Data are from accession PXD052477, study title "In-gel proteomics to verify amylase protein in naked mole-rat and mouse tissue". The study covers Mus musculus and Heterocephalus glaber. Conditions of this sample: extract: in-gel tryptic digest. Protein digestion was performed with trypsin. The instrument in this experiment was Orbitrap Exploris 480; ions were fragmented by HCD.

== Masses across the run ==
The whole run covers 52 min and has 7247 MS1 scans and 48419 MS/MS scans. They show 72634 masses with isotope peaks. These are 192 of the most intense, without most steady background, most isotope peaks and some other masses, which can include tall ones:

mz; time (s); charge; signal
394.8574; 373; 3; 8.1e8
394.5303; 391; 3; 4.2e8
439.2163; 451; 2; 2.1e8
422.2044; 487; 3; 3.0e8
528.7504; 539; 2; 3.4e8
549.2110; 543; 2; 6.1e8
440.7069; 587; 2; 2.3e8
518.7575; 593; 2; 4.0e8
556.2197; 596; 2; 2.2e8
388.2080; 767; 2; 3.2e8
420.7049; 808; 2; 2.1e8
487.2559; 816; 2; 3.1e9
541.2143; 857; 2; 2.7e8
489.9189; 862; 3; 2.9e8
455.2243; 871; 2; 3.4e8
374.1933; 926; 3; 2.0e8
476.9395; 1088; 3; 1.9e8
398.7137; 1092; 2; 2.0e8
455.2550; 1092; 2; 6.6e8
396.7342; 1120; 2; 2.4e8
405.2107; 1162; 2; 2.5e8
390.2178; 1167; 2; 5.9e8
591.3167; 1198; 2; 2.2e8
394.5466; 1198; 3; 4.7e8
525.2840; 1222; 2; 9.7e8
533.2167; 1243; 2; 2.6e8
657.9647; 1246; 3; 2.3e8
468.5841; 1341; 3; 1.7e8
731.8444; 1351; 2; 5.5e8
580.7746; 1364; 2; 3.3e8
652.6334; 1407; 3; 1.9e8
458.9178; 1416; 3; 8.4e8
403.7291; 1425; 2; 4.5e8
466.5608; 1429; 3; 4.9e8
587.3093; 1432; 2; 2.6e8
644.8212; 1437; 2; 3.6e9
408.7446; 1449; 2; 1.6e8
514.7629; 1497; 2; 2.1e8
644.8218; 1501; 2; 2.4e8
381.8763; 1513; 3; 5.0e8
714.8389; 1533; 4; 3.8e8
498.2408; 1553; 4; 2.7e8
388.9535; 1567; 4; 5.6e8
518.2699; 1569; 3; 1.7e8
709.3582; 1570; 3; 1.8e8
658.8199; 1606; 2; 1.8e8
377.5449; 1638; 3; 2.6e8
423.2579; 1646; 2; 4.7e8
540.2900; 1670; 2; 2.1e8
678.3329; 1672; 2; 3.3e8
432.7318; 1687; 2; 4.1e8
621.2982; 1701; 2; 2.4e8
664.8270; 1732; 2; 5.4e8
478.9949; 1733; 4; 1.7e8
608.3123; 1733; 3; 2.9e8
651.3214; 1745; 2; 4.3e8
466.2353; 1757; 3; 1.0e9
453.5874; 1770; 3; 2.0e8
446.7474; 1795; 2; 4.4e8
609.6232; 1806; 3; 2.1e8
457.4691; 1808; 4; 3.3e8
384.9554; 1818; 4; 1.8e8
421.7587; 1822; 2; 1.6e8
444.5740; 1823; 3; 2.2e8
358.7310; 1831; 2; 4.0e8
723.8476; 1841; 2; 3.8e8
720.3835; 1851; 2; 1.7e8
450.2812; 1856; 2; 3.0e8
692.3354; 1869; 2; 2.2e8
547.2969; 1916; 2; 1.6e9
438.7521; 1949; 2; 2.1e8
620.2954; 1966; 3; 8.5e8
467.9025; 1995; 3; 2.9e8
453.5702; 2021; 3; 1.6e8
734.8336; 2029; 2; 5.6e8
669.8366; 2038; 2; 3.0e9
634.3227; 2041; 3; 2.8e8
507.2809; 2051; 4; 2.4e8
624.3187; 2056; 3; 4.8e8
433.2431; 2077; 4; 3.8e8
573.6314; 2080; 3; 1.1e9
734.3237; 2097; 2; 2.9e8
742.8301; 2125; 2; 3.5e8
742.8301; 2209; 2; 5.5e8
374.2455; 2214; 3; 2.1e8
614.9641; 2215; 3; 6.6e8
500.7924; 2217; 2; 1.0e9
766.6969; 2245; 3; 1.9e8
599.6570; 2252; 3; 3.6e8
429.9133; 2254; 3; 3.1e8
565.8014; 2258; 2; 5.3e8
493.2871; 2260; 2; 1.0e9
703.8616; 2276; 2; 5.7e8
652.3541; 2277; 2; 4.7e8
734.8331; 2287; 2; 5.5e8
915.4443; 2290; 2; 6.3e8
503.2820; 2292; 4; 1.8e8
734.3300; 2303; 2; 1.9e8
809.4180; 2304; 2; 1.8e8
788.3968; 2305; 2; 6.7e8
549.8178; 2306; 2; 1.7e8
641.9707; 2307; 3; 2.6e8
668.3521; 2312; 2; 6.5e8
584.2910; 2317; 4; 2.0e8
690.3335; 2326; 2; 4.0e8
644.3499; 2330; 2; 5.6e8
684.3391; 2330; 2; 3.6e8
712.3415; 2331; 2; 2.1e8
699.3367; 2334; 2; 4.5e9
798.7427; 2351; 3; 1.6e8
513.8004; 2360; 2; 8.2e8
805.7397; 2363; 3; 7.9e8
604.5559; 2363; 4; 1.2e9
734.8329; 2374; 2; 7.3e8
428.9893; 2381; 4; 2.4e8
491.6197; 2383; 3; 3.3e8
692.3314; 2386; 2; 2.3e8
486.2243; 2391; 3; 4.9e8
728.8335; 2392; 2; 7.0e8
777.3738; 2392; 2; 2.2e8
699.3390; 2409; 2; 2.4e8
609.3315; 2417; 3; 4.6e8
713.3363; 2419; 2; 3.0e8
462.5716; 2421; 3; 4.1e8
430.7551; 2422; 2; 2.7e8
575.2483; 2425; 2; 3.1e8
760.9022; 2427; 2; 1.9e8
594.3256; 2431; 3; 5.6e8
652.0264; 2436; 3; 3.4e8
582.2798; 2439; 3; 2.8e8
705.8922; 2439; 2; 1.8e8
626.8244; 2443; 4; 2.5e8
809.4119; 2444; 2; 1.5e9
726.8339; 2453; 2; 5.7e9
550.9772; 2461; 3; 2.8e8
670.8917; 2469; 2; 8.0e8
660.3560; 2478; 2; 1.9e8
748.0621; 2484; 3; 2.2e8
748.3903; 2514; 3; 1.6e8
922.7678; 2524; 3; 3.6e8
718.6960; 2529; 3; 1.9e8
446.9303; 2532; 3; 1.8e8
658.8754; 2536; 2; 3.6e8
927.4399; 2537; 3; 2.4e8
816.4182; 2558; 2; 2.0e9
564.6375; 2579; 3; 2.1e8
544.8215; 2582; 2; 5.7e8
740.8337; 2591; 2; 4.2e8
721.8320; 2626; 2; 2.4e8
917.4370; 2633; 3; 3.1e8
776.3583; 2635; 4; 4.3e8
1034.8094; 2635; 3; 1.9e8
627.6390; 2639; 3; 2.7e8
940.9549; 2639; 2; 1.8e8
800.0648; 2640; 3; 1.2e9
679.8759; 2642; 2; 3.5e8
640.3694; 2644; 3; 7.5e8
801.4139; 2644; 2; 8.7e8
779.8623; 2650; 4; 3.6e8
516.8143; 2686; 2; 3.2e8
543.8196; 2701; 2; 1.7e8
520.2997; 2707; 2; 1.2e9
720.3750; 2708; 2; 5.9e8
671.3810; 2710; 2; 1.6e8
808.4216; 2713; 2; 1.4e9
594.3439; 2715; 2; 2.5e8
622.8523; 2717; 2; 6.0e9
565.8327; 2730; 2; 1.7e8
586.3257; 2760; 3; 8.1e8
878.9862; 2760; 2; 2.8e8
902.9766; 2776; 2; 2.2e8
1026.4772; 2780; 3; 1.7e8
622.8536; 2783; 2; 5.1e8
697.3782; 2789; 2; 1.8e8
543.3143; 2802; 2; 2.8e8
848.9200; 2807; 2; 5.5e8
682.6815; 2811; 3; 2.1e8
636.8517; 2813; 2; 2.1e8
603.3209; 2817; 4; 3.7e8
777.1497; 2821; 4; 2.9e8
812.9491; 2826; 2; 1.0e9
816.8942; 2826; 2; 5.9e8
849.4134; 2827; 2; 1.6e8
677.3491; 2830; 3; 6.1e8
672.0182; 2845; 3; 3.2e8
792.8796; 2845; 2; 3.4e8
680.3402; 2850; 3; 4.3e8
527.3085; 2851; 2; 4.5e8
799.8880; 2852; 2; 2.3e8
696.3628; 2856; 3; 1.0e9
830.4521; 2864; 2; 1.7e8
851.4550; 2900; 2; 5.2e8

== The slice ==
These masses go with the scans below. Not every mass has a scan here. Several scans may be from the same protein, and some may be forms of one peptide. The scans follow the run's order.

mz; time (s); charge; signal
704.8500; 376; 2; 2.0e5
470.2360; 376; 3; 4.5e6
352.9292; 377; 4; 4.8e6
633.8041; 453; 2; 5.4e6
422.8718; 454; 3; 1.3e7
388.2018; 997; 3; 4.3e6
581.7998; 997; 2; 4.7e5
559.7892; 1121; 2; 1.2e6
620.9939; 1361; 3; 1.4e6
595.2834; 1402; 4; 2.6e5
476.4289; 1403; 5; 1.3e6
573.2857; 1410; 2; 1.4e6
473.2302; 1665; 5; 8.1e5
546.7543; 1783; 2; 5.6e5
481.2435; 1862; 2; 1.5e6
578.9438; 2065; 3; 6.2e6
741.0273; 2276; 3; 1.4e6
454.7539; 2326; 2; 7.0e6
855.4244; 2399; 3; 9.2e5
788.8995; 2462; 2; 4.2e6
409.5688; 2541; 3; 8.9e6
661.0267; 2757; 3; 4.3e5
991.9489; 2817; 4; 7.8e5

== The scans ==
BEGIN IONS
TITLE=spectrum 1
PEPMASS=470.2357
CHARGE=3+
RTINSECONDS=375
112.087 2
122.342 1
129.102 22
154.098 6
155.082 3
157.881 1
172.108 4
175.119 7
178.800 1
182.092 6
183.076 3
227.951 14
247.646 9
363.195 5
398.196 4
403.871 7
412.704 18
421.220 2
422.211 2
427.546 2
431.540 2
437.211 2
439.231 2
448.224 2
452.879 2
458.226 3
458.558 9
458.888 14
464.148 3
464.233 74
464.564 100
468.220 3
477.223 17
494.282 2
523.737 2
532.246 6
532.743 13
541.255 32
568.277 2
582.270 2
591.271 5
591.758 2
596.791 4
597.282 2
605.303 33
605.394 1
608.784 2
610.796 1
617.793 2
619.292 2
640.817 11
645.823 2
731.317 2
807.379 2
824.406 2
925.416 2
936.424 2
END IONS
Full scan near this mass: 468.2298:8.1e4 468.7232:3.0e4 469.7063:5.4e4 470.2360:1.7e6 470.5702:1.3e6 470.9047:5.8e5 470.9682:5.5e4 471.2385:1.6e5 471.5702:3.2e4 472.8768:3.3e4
Hits:
1. QAKQESNEYRR, probability 99%
From: Vimentin (Vim, P20152, Mus musculus)
Ion assignments:
- 112.09: Imm-R-NH3
- 172.11: a2
- 175.12: y1
- 182.09: b2-H2O
- 183.08: b2-NH3
- 247.65: y3²⁺
- 403.87: y9³⁺
- 412.70: y6²⁺
- 439.23: b4-NH3
- 464.23: precursor-H2O³⁺
- 464.56: precursor-NH3³⁺
- 468.22: y7-H2O²⁺
- 477.22: y7²⁺
- 494.28: y3
- 532.25: y8-H2O²⁺
- 532.74: y8-NH3²⁺
- 541.26: y8²⁺
- 568.28: b5-NH3
- 596.79: y9-NH3²⁺
- 605.30: y9²⁺
- 608.78: b10-H2O²⁺
- 617.79: b10²⁺
- 640.82: y10²⁺
- 807.38: y6-NH3
- 824.41: y6
- 936.42: y7-NH3

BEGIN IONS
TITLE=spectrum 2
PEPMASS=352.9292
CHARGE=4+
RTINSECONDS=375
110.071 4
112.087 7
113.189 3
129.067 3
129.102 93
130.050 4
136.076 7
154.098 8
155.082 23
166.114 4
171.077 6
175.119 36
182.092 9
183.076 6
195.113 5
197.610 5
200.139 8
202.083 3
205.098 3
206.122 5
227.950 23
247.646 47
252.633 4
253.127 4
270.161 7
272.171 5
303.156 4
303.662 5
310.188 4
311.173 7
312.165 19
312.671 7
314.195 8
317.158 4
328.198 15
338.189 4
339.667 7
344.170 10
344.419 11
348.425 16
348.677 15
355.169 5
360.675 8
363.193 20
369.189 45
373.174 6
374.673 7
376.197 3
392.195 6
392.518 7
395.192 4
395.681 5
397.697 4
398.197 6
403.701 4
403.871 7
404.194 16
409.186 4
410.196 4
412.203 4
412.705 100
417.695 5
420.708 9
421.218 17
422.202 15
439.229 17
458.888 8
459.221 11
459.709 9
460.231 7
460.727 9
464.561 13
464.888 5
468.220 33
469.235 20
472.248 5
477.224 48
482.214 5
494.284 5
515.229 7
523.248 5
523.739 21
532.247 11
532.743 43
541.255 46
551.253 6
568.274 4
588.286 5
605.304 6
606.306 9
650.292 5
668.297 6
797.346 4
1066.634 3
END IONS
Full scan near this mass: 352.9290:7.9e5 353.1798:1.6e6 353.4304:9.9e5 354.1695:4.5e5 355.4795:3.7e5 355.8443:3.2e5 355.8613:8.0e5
Same neutral mass as scan 1, in a different charge state and at about the same time. Shared peaks include scan 1's y1, y3, y3²⁺, y6²⁺, y7²⁺, y8²⁺, y9²⁺ and y9³⁺.
Hits:
1. QAKQESNEYRR, probability 99%
From: Vimentin (Vim, P20152, Mus musculus)
Ion assignments:
- 112.09: Imm-R-NH3
- 136.08: Imm-Y
- 166.11: y2²⁺
- 175.12: y1
- 182.09: b2-H2O
- 183.08: b2-NH3
- 200.14: int. AK
- 202.08: int. SN
- 247.65: y3²⁺
- 303.16: y9⁴⁺
- 310.19: b3-H2O
- 311.17: b3-NH3
- 312.17: y4²⁺
- 314.20: y2-NH3
- 328.20: b3
- 348.43: precursor-H2O⁴⁺
- 348.68: precursor-NH3⁴⁺
- 360.68: y5-NH3²⁺
- 369.19: y5²⁺
- 403.70: y6-H2O²⁺
- 403.87: y9³⁺
- 404.19: y6-NH3²⁺
- 412.20: b10³⁺
- 412.71: y6²⁺
- 439.23: b4-NH3
- 468.22: y7-H2O²⁺
- 477.22: y7²⁺
- 494.28: y3
- 532.25: y8-H2O²⁺
- 532.74: y8-NH3²⁺
- 541.26: y8²⁺
- 568.27: b5-NH3
- 605.30: y9²⁺
- 606.31: y4-NH3

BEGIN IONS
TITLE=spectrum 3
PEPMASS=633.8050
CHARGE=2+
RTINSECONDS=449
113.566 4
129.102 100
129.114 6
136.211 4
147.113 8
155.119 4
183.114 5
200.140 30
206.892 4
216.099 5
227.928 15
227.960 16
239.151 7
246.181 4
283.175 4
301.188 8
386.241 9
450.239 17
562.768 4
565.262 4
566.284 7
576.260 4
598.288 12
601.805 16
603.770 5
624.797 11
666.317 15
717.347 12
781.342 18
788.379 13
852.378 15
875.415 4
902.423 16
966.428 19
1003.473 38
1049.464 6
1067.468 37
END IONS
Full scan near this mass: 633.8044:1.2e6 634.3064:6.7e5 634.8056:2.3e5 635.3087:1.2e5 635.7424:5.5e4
Hits:
1. AKTNADTDGM(+15.99)VK, probability 99%
From: Dihydrolipoyl dehydrogenase (DLD, G5C2C6, Heterocephalus glaber)
Ion assignments:
- 129.10: y1-H2O
- 147.11: y1
- 183.11: b2-NH3
- 200.14: b2
- 216.10: int. TN
- 246.18: y2
- 283.18: b3-H2O
- 301.19: b3
- 386.24: y4-CH4SO
- 450.24: y4
- 565.26: y5
- 566.28: y11-CH4SO²⁺
- 598.29: y11²⁺
- 601.81: precursor-CH4SO²⁺
- 624.80: precursor-H2O²⁺
- 666.32: y6
- 717.35: y7-CH4SO
- 781.34: y7
- 788.38: y8-CH4SO
- 852.38: y8
- 902.42: y9-CH4SO
- 966.43: y9
- 1003.47: y10-CH4SO
- 1049.46: y10-H2O
- 1067.47: y10

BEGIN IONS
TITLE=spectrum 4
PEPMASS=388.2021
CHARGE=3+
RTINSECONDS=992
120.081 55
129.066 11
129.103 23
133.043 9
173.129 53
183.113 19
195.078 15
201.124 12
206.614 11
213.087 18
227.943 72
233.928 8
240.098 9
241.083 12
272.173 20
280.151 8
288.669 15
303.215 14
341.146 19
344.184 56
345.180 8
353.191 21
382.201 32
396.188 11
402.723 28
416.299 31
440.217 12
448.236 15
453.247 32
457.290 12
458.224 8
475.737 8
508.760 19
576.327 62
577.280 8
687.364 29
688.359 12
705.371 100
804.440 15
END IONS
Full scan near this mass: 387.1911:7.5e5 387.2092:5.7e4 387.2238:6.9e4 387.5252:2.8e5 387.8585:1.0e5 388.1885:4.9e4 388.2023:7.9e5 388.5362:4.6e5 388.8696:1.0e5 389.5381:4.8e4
Hits:
1. QETVEC(+57.02)LRK, probability 99%
From: Calcium/calmodulin-dependent protein kinase type II subunit gamma (Camk2g, Q923T9, Mus musculus)
Ion assignments:
- 129.10: y1-H2O
- 133.04: Imm-C(cam)
- 173.13: int. TV-CO
- 183.11: int. TV-H2O
- 201.12: int. TV
- 240.10: b2-H2O
- 241.08: b2-NH3
- 280.15: y4-NH3²⁺
- 288.67: y4²⁺
- 303.22: y2
- 341.15: b3-H2O
- 344.18: y5-H2O²⁺
- 353.19: y5²⁺
- 382.20: precursor-H2O³⁺
- 402.72: y6²⁺
- 416.30: y3
- 440.22: b4-H2O
- 453.25: y7²⁺
- 458.22: b4
- 508.76: y8-H2O²⁺
- 576.33: y4
- 687.36: y5-H2O
- 705.37: y5
- 804.44: y6

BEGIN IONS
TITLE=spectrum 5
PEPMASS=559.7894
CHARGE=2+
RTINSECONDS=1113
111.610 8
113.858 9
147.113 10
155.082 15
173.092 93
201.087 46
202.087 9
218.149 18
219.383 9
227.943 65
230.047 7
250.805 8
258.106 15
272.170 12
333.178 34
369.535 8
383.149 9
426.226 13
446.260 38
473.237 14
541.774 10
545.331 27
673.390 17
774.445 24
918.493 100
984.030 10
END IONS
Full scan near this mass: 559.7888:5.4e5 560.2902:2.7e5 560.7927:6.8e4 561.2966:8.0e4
Hits:
1. AEGSTQVIDAK, probability 99%
From: Dihydrolipoyl dehydrogenase (DLD, G5C2C6, Heterocephalus glaber)
Ion assignments:
- 147.11: y1
- 173.09: a2
- 201.09: b2
- 218.15: y2
- 258.11: b3
- 333.18: y3
- 446.26: y4
- 545.33: y5
- 673.39: y6
- 774.45: y7
- 918.49: y9

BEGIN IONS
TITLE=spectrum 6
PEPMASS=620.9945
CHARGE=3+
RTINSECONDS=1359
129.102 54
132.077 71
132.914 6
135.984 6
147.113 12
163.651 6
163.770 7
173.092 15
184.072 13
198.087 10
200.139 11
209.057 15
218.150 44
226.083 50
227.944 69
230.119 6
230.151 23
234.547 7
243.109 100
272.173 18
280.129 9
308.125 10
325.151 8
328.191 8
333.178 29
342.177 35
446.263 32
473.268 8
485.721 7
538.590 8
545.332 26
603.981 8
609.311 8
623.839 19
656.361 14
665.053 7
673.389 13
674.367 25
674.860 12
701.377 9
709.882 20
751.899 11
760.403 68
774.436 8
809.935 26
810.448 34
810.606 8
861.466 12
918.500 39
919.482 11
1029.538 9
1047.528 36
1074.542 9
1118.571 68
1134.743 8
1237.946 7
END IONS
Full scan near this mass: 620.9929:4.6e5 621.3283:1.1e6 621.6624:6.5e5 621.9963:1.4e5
Compared with scan 5, this peptide measures about 742.40 Da heavier. Shared peaks include that scan's y1, y2, y3, y4, y5, y6, y7 and y9.
Hits:
1. NQVTATKAEGSTQVIDAK, probability 99%
From: Dihydrolipoyl dehydrogenase (DLD, G5C2C6, Heterocephalus glaber)
Ion assignments:
- 129.10: y1-H2O
- 147.11: y1
- 173.09: int. TA
- 200.14: y2-H2O
- 218.15: y2
- 226.08: b2-NH3
- 230.15: int. TK
- 243.11: b2
- 325.15: b3-NH3
- 328.19: y6-H2O²⁺
- 333.18: y3
- 342.18: b3
- 446.26: y4
- 545.33: y5
- 623.84: y12²⁺
- 656.36: y6-NH3
- 673.39: y6
- 674.37: y13²⁺
- 701.38: y14-NH3²⁺
- 709.88: y14²⁺
- 751.90: y15-NH3²⁺
- 760.40: y15²⁺
- 774.44: y7
- 809.94: y16²⁺
- 861.47: y8
- 918.50: y9
- 1029.54: y10-H2O
- 1047.53: y10
- 1118.57: y11

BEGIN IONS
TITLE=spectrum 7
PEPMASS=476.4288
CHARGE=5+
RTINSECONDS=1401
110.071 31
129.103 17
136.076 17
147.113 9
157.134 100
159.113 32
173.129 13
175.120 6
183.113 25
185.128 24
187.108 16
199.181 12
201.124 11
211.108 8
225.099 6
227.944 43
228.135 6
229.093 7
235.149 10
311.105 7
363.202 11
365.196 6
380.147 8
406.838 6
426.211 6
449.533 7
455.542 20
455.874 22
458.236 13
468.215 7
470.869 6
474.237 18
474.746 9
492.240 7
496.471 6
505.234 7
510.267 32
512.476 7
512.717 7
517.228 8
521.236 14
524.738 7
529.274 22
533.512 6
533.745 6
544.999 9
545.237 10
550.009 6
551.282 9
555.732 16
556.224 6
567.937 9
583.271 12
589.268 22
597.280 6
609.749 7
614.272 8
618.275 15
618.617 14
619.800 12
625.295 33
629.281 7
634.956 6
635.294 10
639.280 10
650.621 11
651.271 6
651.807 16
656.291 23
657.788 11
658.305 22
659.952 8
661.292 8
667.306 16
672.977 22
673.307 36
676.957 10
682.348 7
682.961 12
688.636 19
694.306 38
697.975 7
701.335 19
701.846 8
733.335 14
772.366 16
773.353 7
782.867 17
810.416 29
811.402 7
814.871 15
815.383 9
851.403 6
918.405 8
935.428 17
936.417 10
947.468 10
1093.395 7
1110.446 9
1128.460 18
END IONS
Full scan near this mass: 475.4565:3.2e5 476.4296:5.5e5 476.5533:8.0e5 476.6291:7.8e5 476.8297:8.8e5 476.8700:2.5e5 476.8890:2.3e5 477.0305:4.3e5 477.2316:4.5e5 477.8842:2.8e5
Hits:
1. ALLNNSHYYHM(+15.99)AHGKDFTSR, probability 99%
From: Dihydrolipoyl dehydrogenase (DLD, G5C2C6, Heterocephalus glaber)
Ion assignments:
- 110.07: Imm-H
- 136.08: Imm-Y
- 157.13: a2
- 175.12: y1
- 185.13: b2
- 363.20: y3
- 474.24: y8²⁺
- 510.27: y4
- 583.27: y10²⁺
- 589.27: y14³⁺
- 618.28: y15³⁺
- 625.30: y5
- 651.81: y11²⁺
- 656.29: y16³⁺
- 694.31: y17³⁺
- 701.34: y12-CH4SO²⁺
- 733.34: y12²⁺
- 782.87: y13-CH4SO²⁺
- 810.42: y7
- 814.87: y13²⁺
- 918.41: y15-NH3²⁺
- 947.47: y8

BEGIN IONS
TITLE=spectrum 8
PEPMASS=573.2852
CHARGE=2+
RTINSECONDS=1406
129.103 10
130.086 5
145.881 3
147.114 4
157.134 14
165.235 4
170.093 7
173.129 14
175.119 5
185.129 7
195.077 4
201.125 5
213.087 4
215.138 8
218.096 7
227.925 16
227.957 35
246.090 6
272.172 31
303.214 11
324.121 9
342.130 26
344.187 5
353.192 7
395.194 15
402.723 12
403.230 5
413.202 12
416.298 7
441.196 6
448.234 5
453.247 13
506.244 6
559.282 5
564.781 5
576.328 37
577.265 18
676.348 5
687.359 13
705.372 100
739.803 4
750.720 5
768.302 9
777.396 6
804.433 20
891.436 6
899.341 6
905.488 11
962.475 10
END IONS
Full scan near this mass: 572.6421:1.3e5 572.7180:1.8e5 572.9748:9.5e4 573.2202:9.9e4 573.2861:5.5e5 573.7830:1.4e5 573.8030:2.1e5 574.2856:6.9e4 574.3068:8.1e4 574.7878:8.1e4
Compared with scan 4, this peptide measures about 17.03 Da lighter. The peaks in common include that scan's y2, y3, y4, y5, y5²⁺, y6, y6²⁺ and y7²⁺. Shifted by that mass: scan 4's b4 to 441.20.
Hits:
1. (-17.03)-QETVEC(+57.02)LRK, probability 99%
From: Calcium/calmodulin-dependent protein kinase type II subunit gamma (Camk2g, Q923T9, Mus musculus)
Ion assignments:
- 129.10: y1-H2O
- 130.09: y1-NH3
- 147.11: y1
- 173.13: int. TV-CO
- 201.13: int. TV
- 213.09: a2
- 303.21: y2
- 324.12: b3-H2O
- 342.13: b3
- 344.19: y5-H2O²⁺
- 353.19: y5²⁺
- 402.72: y6²⁺
- 413.20: a4
- 416.30: y3
- 441.20: b4
- 453.25: y7²⁺
- 576.33: y4
- 687.36: y5-H2O
- 705.37: y5
- 804.43: y6
- 905.49: y7

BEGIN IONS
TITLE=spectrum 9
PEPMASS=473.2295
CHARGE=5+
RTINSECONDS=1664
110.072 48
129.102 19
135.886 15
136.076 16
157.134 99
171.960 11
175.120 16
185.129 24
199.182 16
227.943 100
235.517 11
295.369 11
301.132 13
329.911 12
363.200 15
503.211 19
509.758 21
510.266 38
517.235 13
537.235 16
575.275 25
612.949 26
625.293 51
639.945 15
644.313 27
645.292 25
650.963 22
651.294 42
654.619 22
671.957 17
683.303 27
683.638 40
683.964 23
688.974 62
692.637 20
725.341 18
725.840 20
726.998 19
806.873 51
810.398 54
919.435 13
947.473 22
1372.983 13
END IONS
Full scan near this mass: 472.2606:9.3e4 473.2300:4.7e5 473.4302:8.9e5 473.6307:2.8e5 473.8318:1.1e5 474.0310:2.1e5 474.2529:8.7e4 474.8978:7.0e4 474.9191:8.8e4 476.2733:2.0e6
Relative to scan 7, the neutral mass is about 16.00 Da lighter. The peaks in common include that scan's b2, y1, y3, y4, y5 and y8. Moved by the same mass, divided by the ion's charge: that scan's y10²⁺ to 575.28, y12²⁺ to 725.34, y13²⁺ to 806.87, y15³⁺ to 612.95, y16³⁺ to 650.96.
Hits:
1. ALLNNSHYYHMAHGKDFTSR, probability 99%
From: Dihydrolipoyl dehydrogenase (DLD, G5C2C6, Heterocephalus glaber)
Ion assignments:
- 110.07: Imm-H
- 136.08: Imm-Y
- 157.13: a2
- 175.12: y1
- 185.13: b2
- 301.13: int. HY
- 363.20: y3
- 503.21: int. YHMA
- 509.76: y9²⁺
- 510.27: y4
- 575.28: y10²⁺
- 612.95: y15³⁺
- 625.29: y5
- 650.96: y16³⁺
- 651.29: y16³⁺ iso1
- 688.97: y17³⁺
- 725.34: y12²⁺
- 725.84: y12²⁺ iso1
- 806.87: y13²⁺
- 947.47: y8

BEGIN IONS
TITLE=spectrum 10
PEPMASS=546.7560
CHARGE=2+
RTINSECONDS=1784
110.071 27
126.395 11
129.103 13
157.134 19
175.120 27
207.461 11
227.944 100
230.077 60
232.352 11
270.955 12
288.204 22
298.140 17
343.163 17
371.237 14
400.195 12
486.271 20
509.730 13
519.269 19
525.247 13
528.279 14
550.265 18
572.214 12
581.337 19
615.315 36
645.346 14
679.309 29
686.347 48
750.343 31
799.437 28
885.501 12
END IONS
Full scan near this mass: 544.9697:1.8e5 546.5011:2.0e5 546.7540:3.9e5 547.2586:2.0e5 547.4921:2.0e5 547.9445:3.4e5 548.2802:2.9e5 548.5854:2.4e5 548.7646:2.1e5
Hits:
1. DNLAEDIM(+15.99)R, probability 80%
From: Vimentin (Vim, P20152, Mus musculus), if the peptide is right
Ion assignments:
- 175.12: y1
- 230.08: b2
- 343.16: b3
- 371.24: y3-CH4SO
- 550.27: y4
- 679.31: y5
- 686.35: y6-CH4SO
- 750.34: y6

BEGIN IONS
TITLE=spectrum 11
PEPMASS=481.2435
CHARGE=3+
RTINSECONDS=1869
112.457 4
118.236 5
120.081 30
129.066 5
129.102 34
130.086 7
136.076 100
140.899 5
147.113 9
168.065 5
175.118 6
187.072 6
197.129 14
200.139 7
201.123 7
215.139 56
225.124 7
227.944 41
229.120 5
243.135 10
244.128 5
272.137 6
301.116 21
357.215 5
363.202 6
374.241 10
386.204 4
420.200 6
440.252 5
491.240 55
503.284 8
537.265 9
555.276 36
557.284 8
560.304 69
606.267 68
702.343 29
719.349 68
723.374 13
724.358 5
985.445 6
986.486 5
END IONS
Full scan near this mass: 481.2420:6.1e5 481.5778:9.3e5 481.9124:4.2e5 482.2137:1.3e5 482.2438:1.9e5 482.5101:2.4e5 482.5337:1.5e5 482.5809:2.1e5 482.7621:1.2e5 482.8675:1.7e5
Hits: unassigned

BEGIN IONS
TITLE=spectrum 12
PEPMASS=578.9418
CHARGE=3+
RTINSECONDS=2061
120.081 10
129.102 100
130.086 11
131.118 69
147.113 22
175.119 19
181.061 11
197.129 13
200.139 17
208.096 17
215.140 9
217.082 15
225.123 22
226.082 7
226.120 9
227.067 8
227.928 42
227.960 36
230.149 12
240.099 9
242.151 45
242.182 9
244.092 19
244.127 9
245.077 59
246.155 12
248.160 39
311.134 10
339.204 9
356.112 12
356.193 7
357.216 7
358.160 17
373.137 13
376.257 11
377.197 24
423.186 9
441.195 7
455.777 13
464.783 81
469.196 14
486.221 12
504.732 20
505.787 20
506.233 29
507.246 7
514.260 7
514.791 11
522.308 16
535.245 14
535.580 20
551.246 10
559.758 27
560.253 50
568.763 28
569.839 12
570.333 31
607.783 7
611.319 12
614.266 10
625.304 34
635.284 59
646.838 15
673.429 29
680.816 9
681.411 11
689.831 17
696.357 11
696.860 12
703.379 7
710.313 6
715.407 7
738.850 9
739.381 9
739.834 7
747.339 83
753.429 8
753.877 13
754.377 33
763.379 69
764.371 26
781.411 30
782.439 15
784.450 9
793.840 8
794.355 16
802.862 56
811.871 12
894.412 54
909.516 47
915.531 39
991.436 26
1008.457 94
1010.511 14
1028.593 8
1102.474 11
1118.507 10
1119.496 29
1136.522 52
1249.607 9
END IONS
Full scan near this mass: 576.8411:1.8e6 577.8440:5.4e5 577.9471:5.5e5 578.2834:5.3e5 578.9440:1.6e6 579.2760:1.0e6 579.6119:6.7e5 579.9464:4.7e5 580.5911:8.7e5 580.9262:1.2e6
Hits:
1. LQDEIQNMKEEMAR, probability 99%
From: Vimentin (Vim, P20152, Mus musculus)
Ion assignments:
- 175.12: y1
- 217.08: int. DE-CO
- 225.12: b2-NH3
- 227.07: int. DE-H2O
- 242.15: b2
- 244.09: int. QD
- 245.08: int. DE
- 246.16: y2
- 356.19: int. IQN
- 358.16: int. DEI
- 373.14: int. QDE
- 377.20: y3
- 469.20: b4-NH3
- 486.22: b4
- 504.73: y8²⁺
- 506.23: y4
- 559.76: y9-H2O²⁺
- 560.25: y9-NH3²⁺
- 568.76: y9²⁺
- 625.30: y10²⁺
- 635.28: y5
- 680.82: y11-H2O²⁺
- 689.83: y11²⁺
- 747.34: y12²⁺
- 763.38: y6
- 802.86: y13-NH3²⁺
- 894.41: y7
- 991.44: y8-NH3
- 1008.46: y8
- 1118.51: y9-H2O
- 1119.50: y9-NH3
- 1136.52: y9
- 1249.61: y10

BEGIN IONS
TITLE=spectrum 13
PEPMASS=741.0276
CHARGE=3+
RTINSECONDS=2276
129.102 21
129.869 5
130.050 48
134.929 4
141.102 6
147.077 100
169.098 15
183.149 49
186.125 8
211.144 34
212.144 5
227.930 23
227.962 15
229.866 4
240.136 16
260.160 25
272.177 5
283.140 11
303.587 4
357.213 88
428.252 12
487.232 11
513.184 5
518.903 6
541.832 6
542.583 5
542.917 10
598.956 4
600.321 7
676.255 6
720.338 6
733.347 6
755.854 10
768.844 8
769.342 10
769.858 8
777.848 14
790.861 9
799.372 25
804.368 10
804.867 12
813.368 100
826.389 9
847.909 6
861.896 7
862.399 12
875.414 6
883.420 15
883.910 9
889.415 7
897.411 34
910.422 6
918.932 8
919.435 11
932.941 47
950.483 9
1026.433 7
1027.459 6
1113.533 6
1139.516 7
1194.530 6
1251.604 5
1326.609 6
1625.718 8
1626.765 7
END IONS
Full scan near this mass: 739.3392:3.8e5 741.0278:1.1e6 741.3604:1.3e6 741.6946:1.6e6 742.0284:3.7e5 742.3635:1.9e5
Hits:
1. DGKWLNVHYHC(+57.02)SGAPAAPLQ, probability 99%
From: Calcium/calmodulin-dependent protein kinase type II subunit gamma (Camk2g, Q923T9, Mus musculus)
Ion assignments:
- 130.05: y1-NH3
- 141.10: int. AP-CO
- 147.08: y1
- 169.10: int. AP
- 183.15: int. PL-CO
- 186.13: int. GK
- 211.14: int. PL
- 240.14: int. APA
- 260.16: y2
- 283.14: b3-H2O
- 357.21: y3
- 428.25: y4
- 487.23: b4
- 600.32: b5
- 768.84: b13-H2O²⁺
- 769.34: b13-NH3²⁺
- 777.85: b13²⁺
- 804.37: b14-H2O²⁺
- 804.87: b14-NH3²⁺
- 813.37: b14²⁺
- 861.90: b15²⁺
- 862.40: b15²⁺ iso1
- 897.41: b16²⁺
- 932.94: b17²⁺
- 950.48: b8
- 1113.53: b9
- 1625.72: b14

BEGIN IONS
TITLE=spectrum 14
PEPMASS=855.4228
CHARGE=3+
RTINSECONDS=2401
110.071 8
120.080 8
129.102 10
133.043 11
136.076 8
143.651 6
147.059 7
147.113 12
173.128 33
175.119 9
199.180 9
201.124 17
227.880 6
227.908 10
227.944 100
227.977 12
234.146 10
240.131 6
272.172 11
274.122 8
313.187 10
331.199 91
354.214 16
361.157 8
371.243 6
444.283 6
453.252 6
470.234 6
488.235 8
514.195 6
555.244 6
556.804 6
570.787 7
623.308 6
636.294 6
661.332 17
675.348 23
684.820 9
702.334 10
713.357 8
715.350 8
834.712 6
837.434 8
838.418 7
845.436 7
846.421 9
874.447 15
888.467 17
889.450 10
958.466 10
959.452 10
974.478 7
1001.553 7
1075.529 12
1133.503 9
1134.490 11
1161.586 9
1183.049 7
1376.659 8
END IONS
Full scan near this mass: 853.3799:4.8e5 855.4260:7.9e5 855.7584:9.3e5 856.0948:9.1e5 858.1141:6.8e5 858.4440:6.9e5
Hits:
1. TVC(+57.02)IEKNETLGGTC(+57.02)LNVGC(+71.04)IPSK, probability 75%
From: Dihydrolipoyl dehydrogenase (DLD, G5C2C6, Heterocephalus glaber), if the peptide is right
Ion assignments:
- 129.10: y1-H2O
- 133.04: Imm-C(cam)
- 147.11: y1
- 173.13: a2
- 201.12: b2
- 234.15: y2
- 313.19: y3-H2O
- 331.20: y3
- 361.16: b3
- 444.28: y4
- 623.31: b11²⁺
- 675.35: y6
- 702.33: b13²⁺
- 713.36: b6-H2O
- 888.47: y8
- 974.48: b8
- 1001.55: y9
- 1075.53: b9
- 1161.59: y10
- 1376.66: y13

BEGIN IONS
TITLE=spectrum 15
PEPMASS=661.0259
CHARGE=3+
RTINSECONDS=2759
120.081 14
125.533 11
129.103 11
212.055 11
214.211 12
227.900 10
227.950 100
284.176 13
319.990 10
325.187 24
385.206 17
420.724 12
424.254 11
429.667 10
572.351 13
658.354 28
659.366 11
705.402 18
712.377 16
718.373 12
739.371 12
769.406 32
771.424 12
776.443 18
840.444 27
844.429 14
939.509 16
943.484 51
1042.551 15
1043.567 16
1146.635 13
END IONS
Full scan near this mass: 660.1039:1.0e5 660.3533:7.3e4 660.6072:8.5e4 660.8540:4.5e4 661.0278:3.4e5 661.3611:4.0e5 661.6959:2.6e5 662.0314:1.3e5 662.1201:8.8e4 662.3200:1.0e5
Hits:
1. VPNIYAIGDVVAGPM(+15.99)LAHK, probability 90%
From: Dihydrolipoyl dehydrogenase (DLD, G5C2C6, Heterocephalus glaber)
Ion assignments:
- 129.10: y1-H2O
- 284.18: y2
- 325.19: int. PNI
- 385.21: y7²⁺
- 420.72: y8²⁺
- 424.25: b4
- 658.35: b6
- 705.40: y7-CH4SO
- 712.38: y6
- 769.41: y7
- 776.44: y8-CH4SO
- 840.44: y8
- 939.51: y9
- 943.48: b9
- 1042.55: b10
- 1146.64: y12-CH4SO

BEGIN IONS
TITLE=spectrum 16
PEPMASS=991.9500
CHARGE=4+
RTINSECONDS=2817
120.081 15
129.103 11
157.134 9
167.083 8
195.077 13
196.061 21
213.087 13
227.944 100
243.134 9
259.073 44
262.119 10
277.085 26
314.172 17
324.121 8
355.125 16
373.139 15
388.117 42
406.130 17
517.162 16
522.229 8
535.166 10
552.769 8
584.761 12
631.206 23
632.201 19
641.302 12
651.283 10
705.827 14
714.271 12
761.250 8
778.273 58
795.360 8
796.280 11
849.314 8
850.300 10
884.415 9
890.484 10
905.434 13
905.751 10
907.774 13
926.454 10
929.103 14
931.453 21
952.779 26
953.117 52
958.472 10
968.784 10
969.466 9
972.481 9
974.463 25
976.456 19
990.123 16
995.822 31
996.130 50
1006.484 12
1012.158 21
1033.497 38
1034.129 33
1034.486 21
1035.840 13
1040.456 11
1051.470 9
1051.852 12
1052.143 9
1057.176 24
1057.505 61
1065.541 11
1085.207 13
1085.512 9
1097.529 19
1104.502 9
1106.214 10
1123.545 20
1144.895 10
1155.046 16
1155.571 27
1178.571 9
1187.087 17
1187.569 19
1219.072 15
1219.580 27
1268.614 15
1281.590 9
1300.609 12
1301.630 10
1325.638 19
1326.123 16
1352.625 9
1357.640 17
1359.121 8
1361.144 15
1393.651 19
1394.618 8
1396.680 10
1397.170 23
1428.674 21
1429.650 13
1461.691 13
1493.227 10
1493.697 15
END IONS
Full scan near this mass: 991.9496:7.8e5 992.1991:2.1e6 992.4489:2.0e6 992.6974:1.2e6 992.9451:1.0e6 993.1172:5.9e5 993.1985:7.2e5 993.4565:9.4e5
Hits:
1. EM(+15.99)EENFALEAANYQDTIGRLQDEIQNMKEEM(+31.99)AR, probability 75%
2. EM(+15.99)EENFALEAANYQDTIGRLQDEIQNM(+31.99)KEEMAR, probability 15%
From: Vimentin (Vim, P20152, Mus musculus)
Ion assignments, taking the likeliest candidate:
- 120.08: Imm-F
- 213.09: b2-CH4SO
- 259.07: b2-H2O
- 277.09: b2
- 314.17: int. ALE
- 355.13: int. EEN-H2O
- 373.14: int. EEN
- 388.12: b3-H2O
- 406.13: b3
- 517.16: b4-H2O
- 535.17: b4
- 584.76: y9²⁺
- 631.21: b5-H2O
- 641.30: y10²⁺
- 705.83: y11²⁺
- 778.27: b6-H2O
- 795.36: y6
- 796.28: b6
- 849.31: b7-H2O
- 850.30: b7-NH3
- 905.43: y22³⁺
- 929.10: y23³⁺
- 952.78: y24³⁺
- 953.12: y24³⁺ iso1
- 1033.50: y26³⁺
- 1040.46: y8
- 1057.18: y27³⁺
- 1057.51: y27³⁺ iso1
- 1097.53: y18²⁺
- 1155.05: y19²⁺
- 1219.07: y20²⁺
- 1219.58: y20²⁺ iso1
- 1281.59: y10
- 1300.61: y21²⁺
- 1357.64: y22²⁺
- 1428.67: y24²⁺

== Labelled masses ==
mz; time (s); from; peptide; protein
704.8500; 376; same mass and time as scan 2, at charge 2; QAKQESNEYRR; Vim
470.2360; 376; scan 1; QAKQESNEYRR; Vim
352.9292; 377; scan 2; QAKQESNEYRR; Vim
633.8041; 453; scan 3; AKTNADTDGM(+15.99)VK; DLD
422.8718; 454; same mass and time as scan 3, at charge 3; AKTNADTDGM(+15.99)VK; DLD
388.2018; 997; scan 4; QETVEC(+57.02)LRK; Camk2g
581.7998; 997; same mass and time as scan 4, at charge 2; QETVEC(+57.02)LRK; Camk2g
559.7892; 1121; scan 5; AEGSTQVIDAK; DLD
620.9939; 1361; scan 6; NQVTATKAEGSTQVIDAK; DLD
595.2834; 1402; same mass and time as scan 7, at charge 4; ALLNNSHYYHM(+15.99)AHGKDFTSR; DLD
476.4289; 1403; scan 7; ALLNNSHYYHM(+15.99)AHGKDFTSR; DLD
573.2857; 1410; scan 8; (-17.03)-QETVEC(+57.02)LRK; Camk2g
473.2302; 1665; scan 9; ALLNNSHYYHMAHGKDFTSR; DLD
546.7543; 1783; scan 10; DNLAEDIM(+15.99)R (uncertain); Vim, if the peptide is right
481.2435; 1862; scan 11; not assigned; -
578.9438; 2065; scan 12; LQDEIQNMKEEMAR; Vim
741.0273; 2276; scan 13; DGKWLNVHYHC(+57.02)SGAPAAPLQ; Camk2g
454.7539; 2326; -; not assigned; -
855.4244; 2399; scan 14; TVC(+57.02)IEKNETLGGTC(+57.02)LNVGC(+71.04)IPSK (uncertain); DLD, if the peptide is right
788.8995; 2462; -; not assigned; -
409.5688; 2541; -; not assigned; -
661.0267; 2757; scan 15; VPNIYAIGDVVAGPM(+15.99)LAHK; DLD
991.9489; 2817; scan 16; EM(+15.99)EENFALEAANYQDTIGRLQDEIQNMKEEM(+31.99)AR (site uncertain); Vim

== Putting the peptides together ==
- Scans 1, 2, 12 and 16: 3 peptides of Vimentin (Vim, P20152, Mus musculus). These scans cover residues 311-321 and 346-378 of its 466 residues. Scan 10 may belong here too.
- Scans 3, 5, 6, 7, 9 and 15: 5 peptides of Dihydrolipoyl dehydrogenase (DLD, G5C2C6, Heterocephalus glaber). These scans cover residues 90-109, 160-177, 347-365 and 429-440 of its 509 residues. Scan 14 may belong here too.
- Scans 4, 8 and 13: 2 peptides of Calcium/calmodulin-dependent protein kinase type II subunit gamma (Camk2g, Q923T9, Mus musculus). These scans cover residues 285-293 and 510-529 of its 529 residues.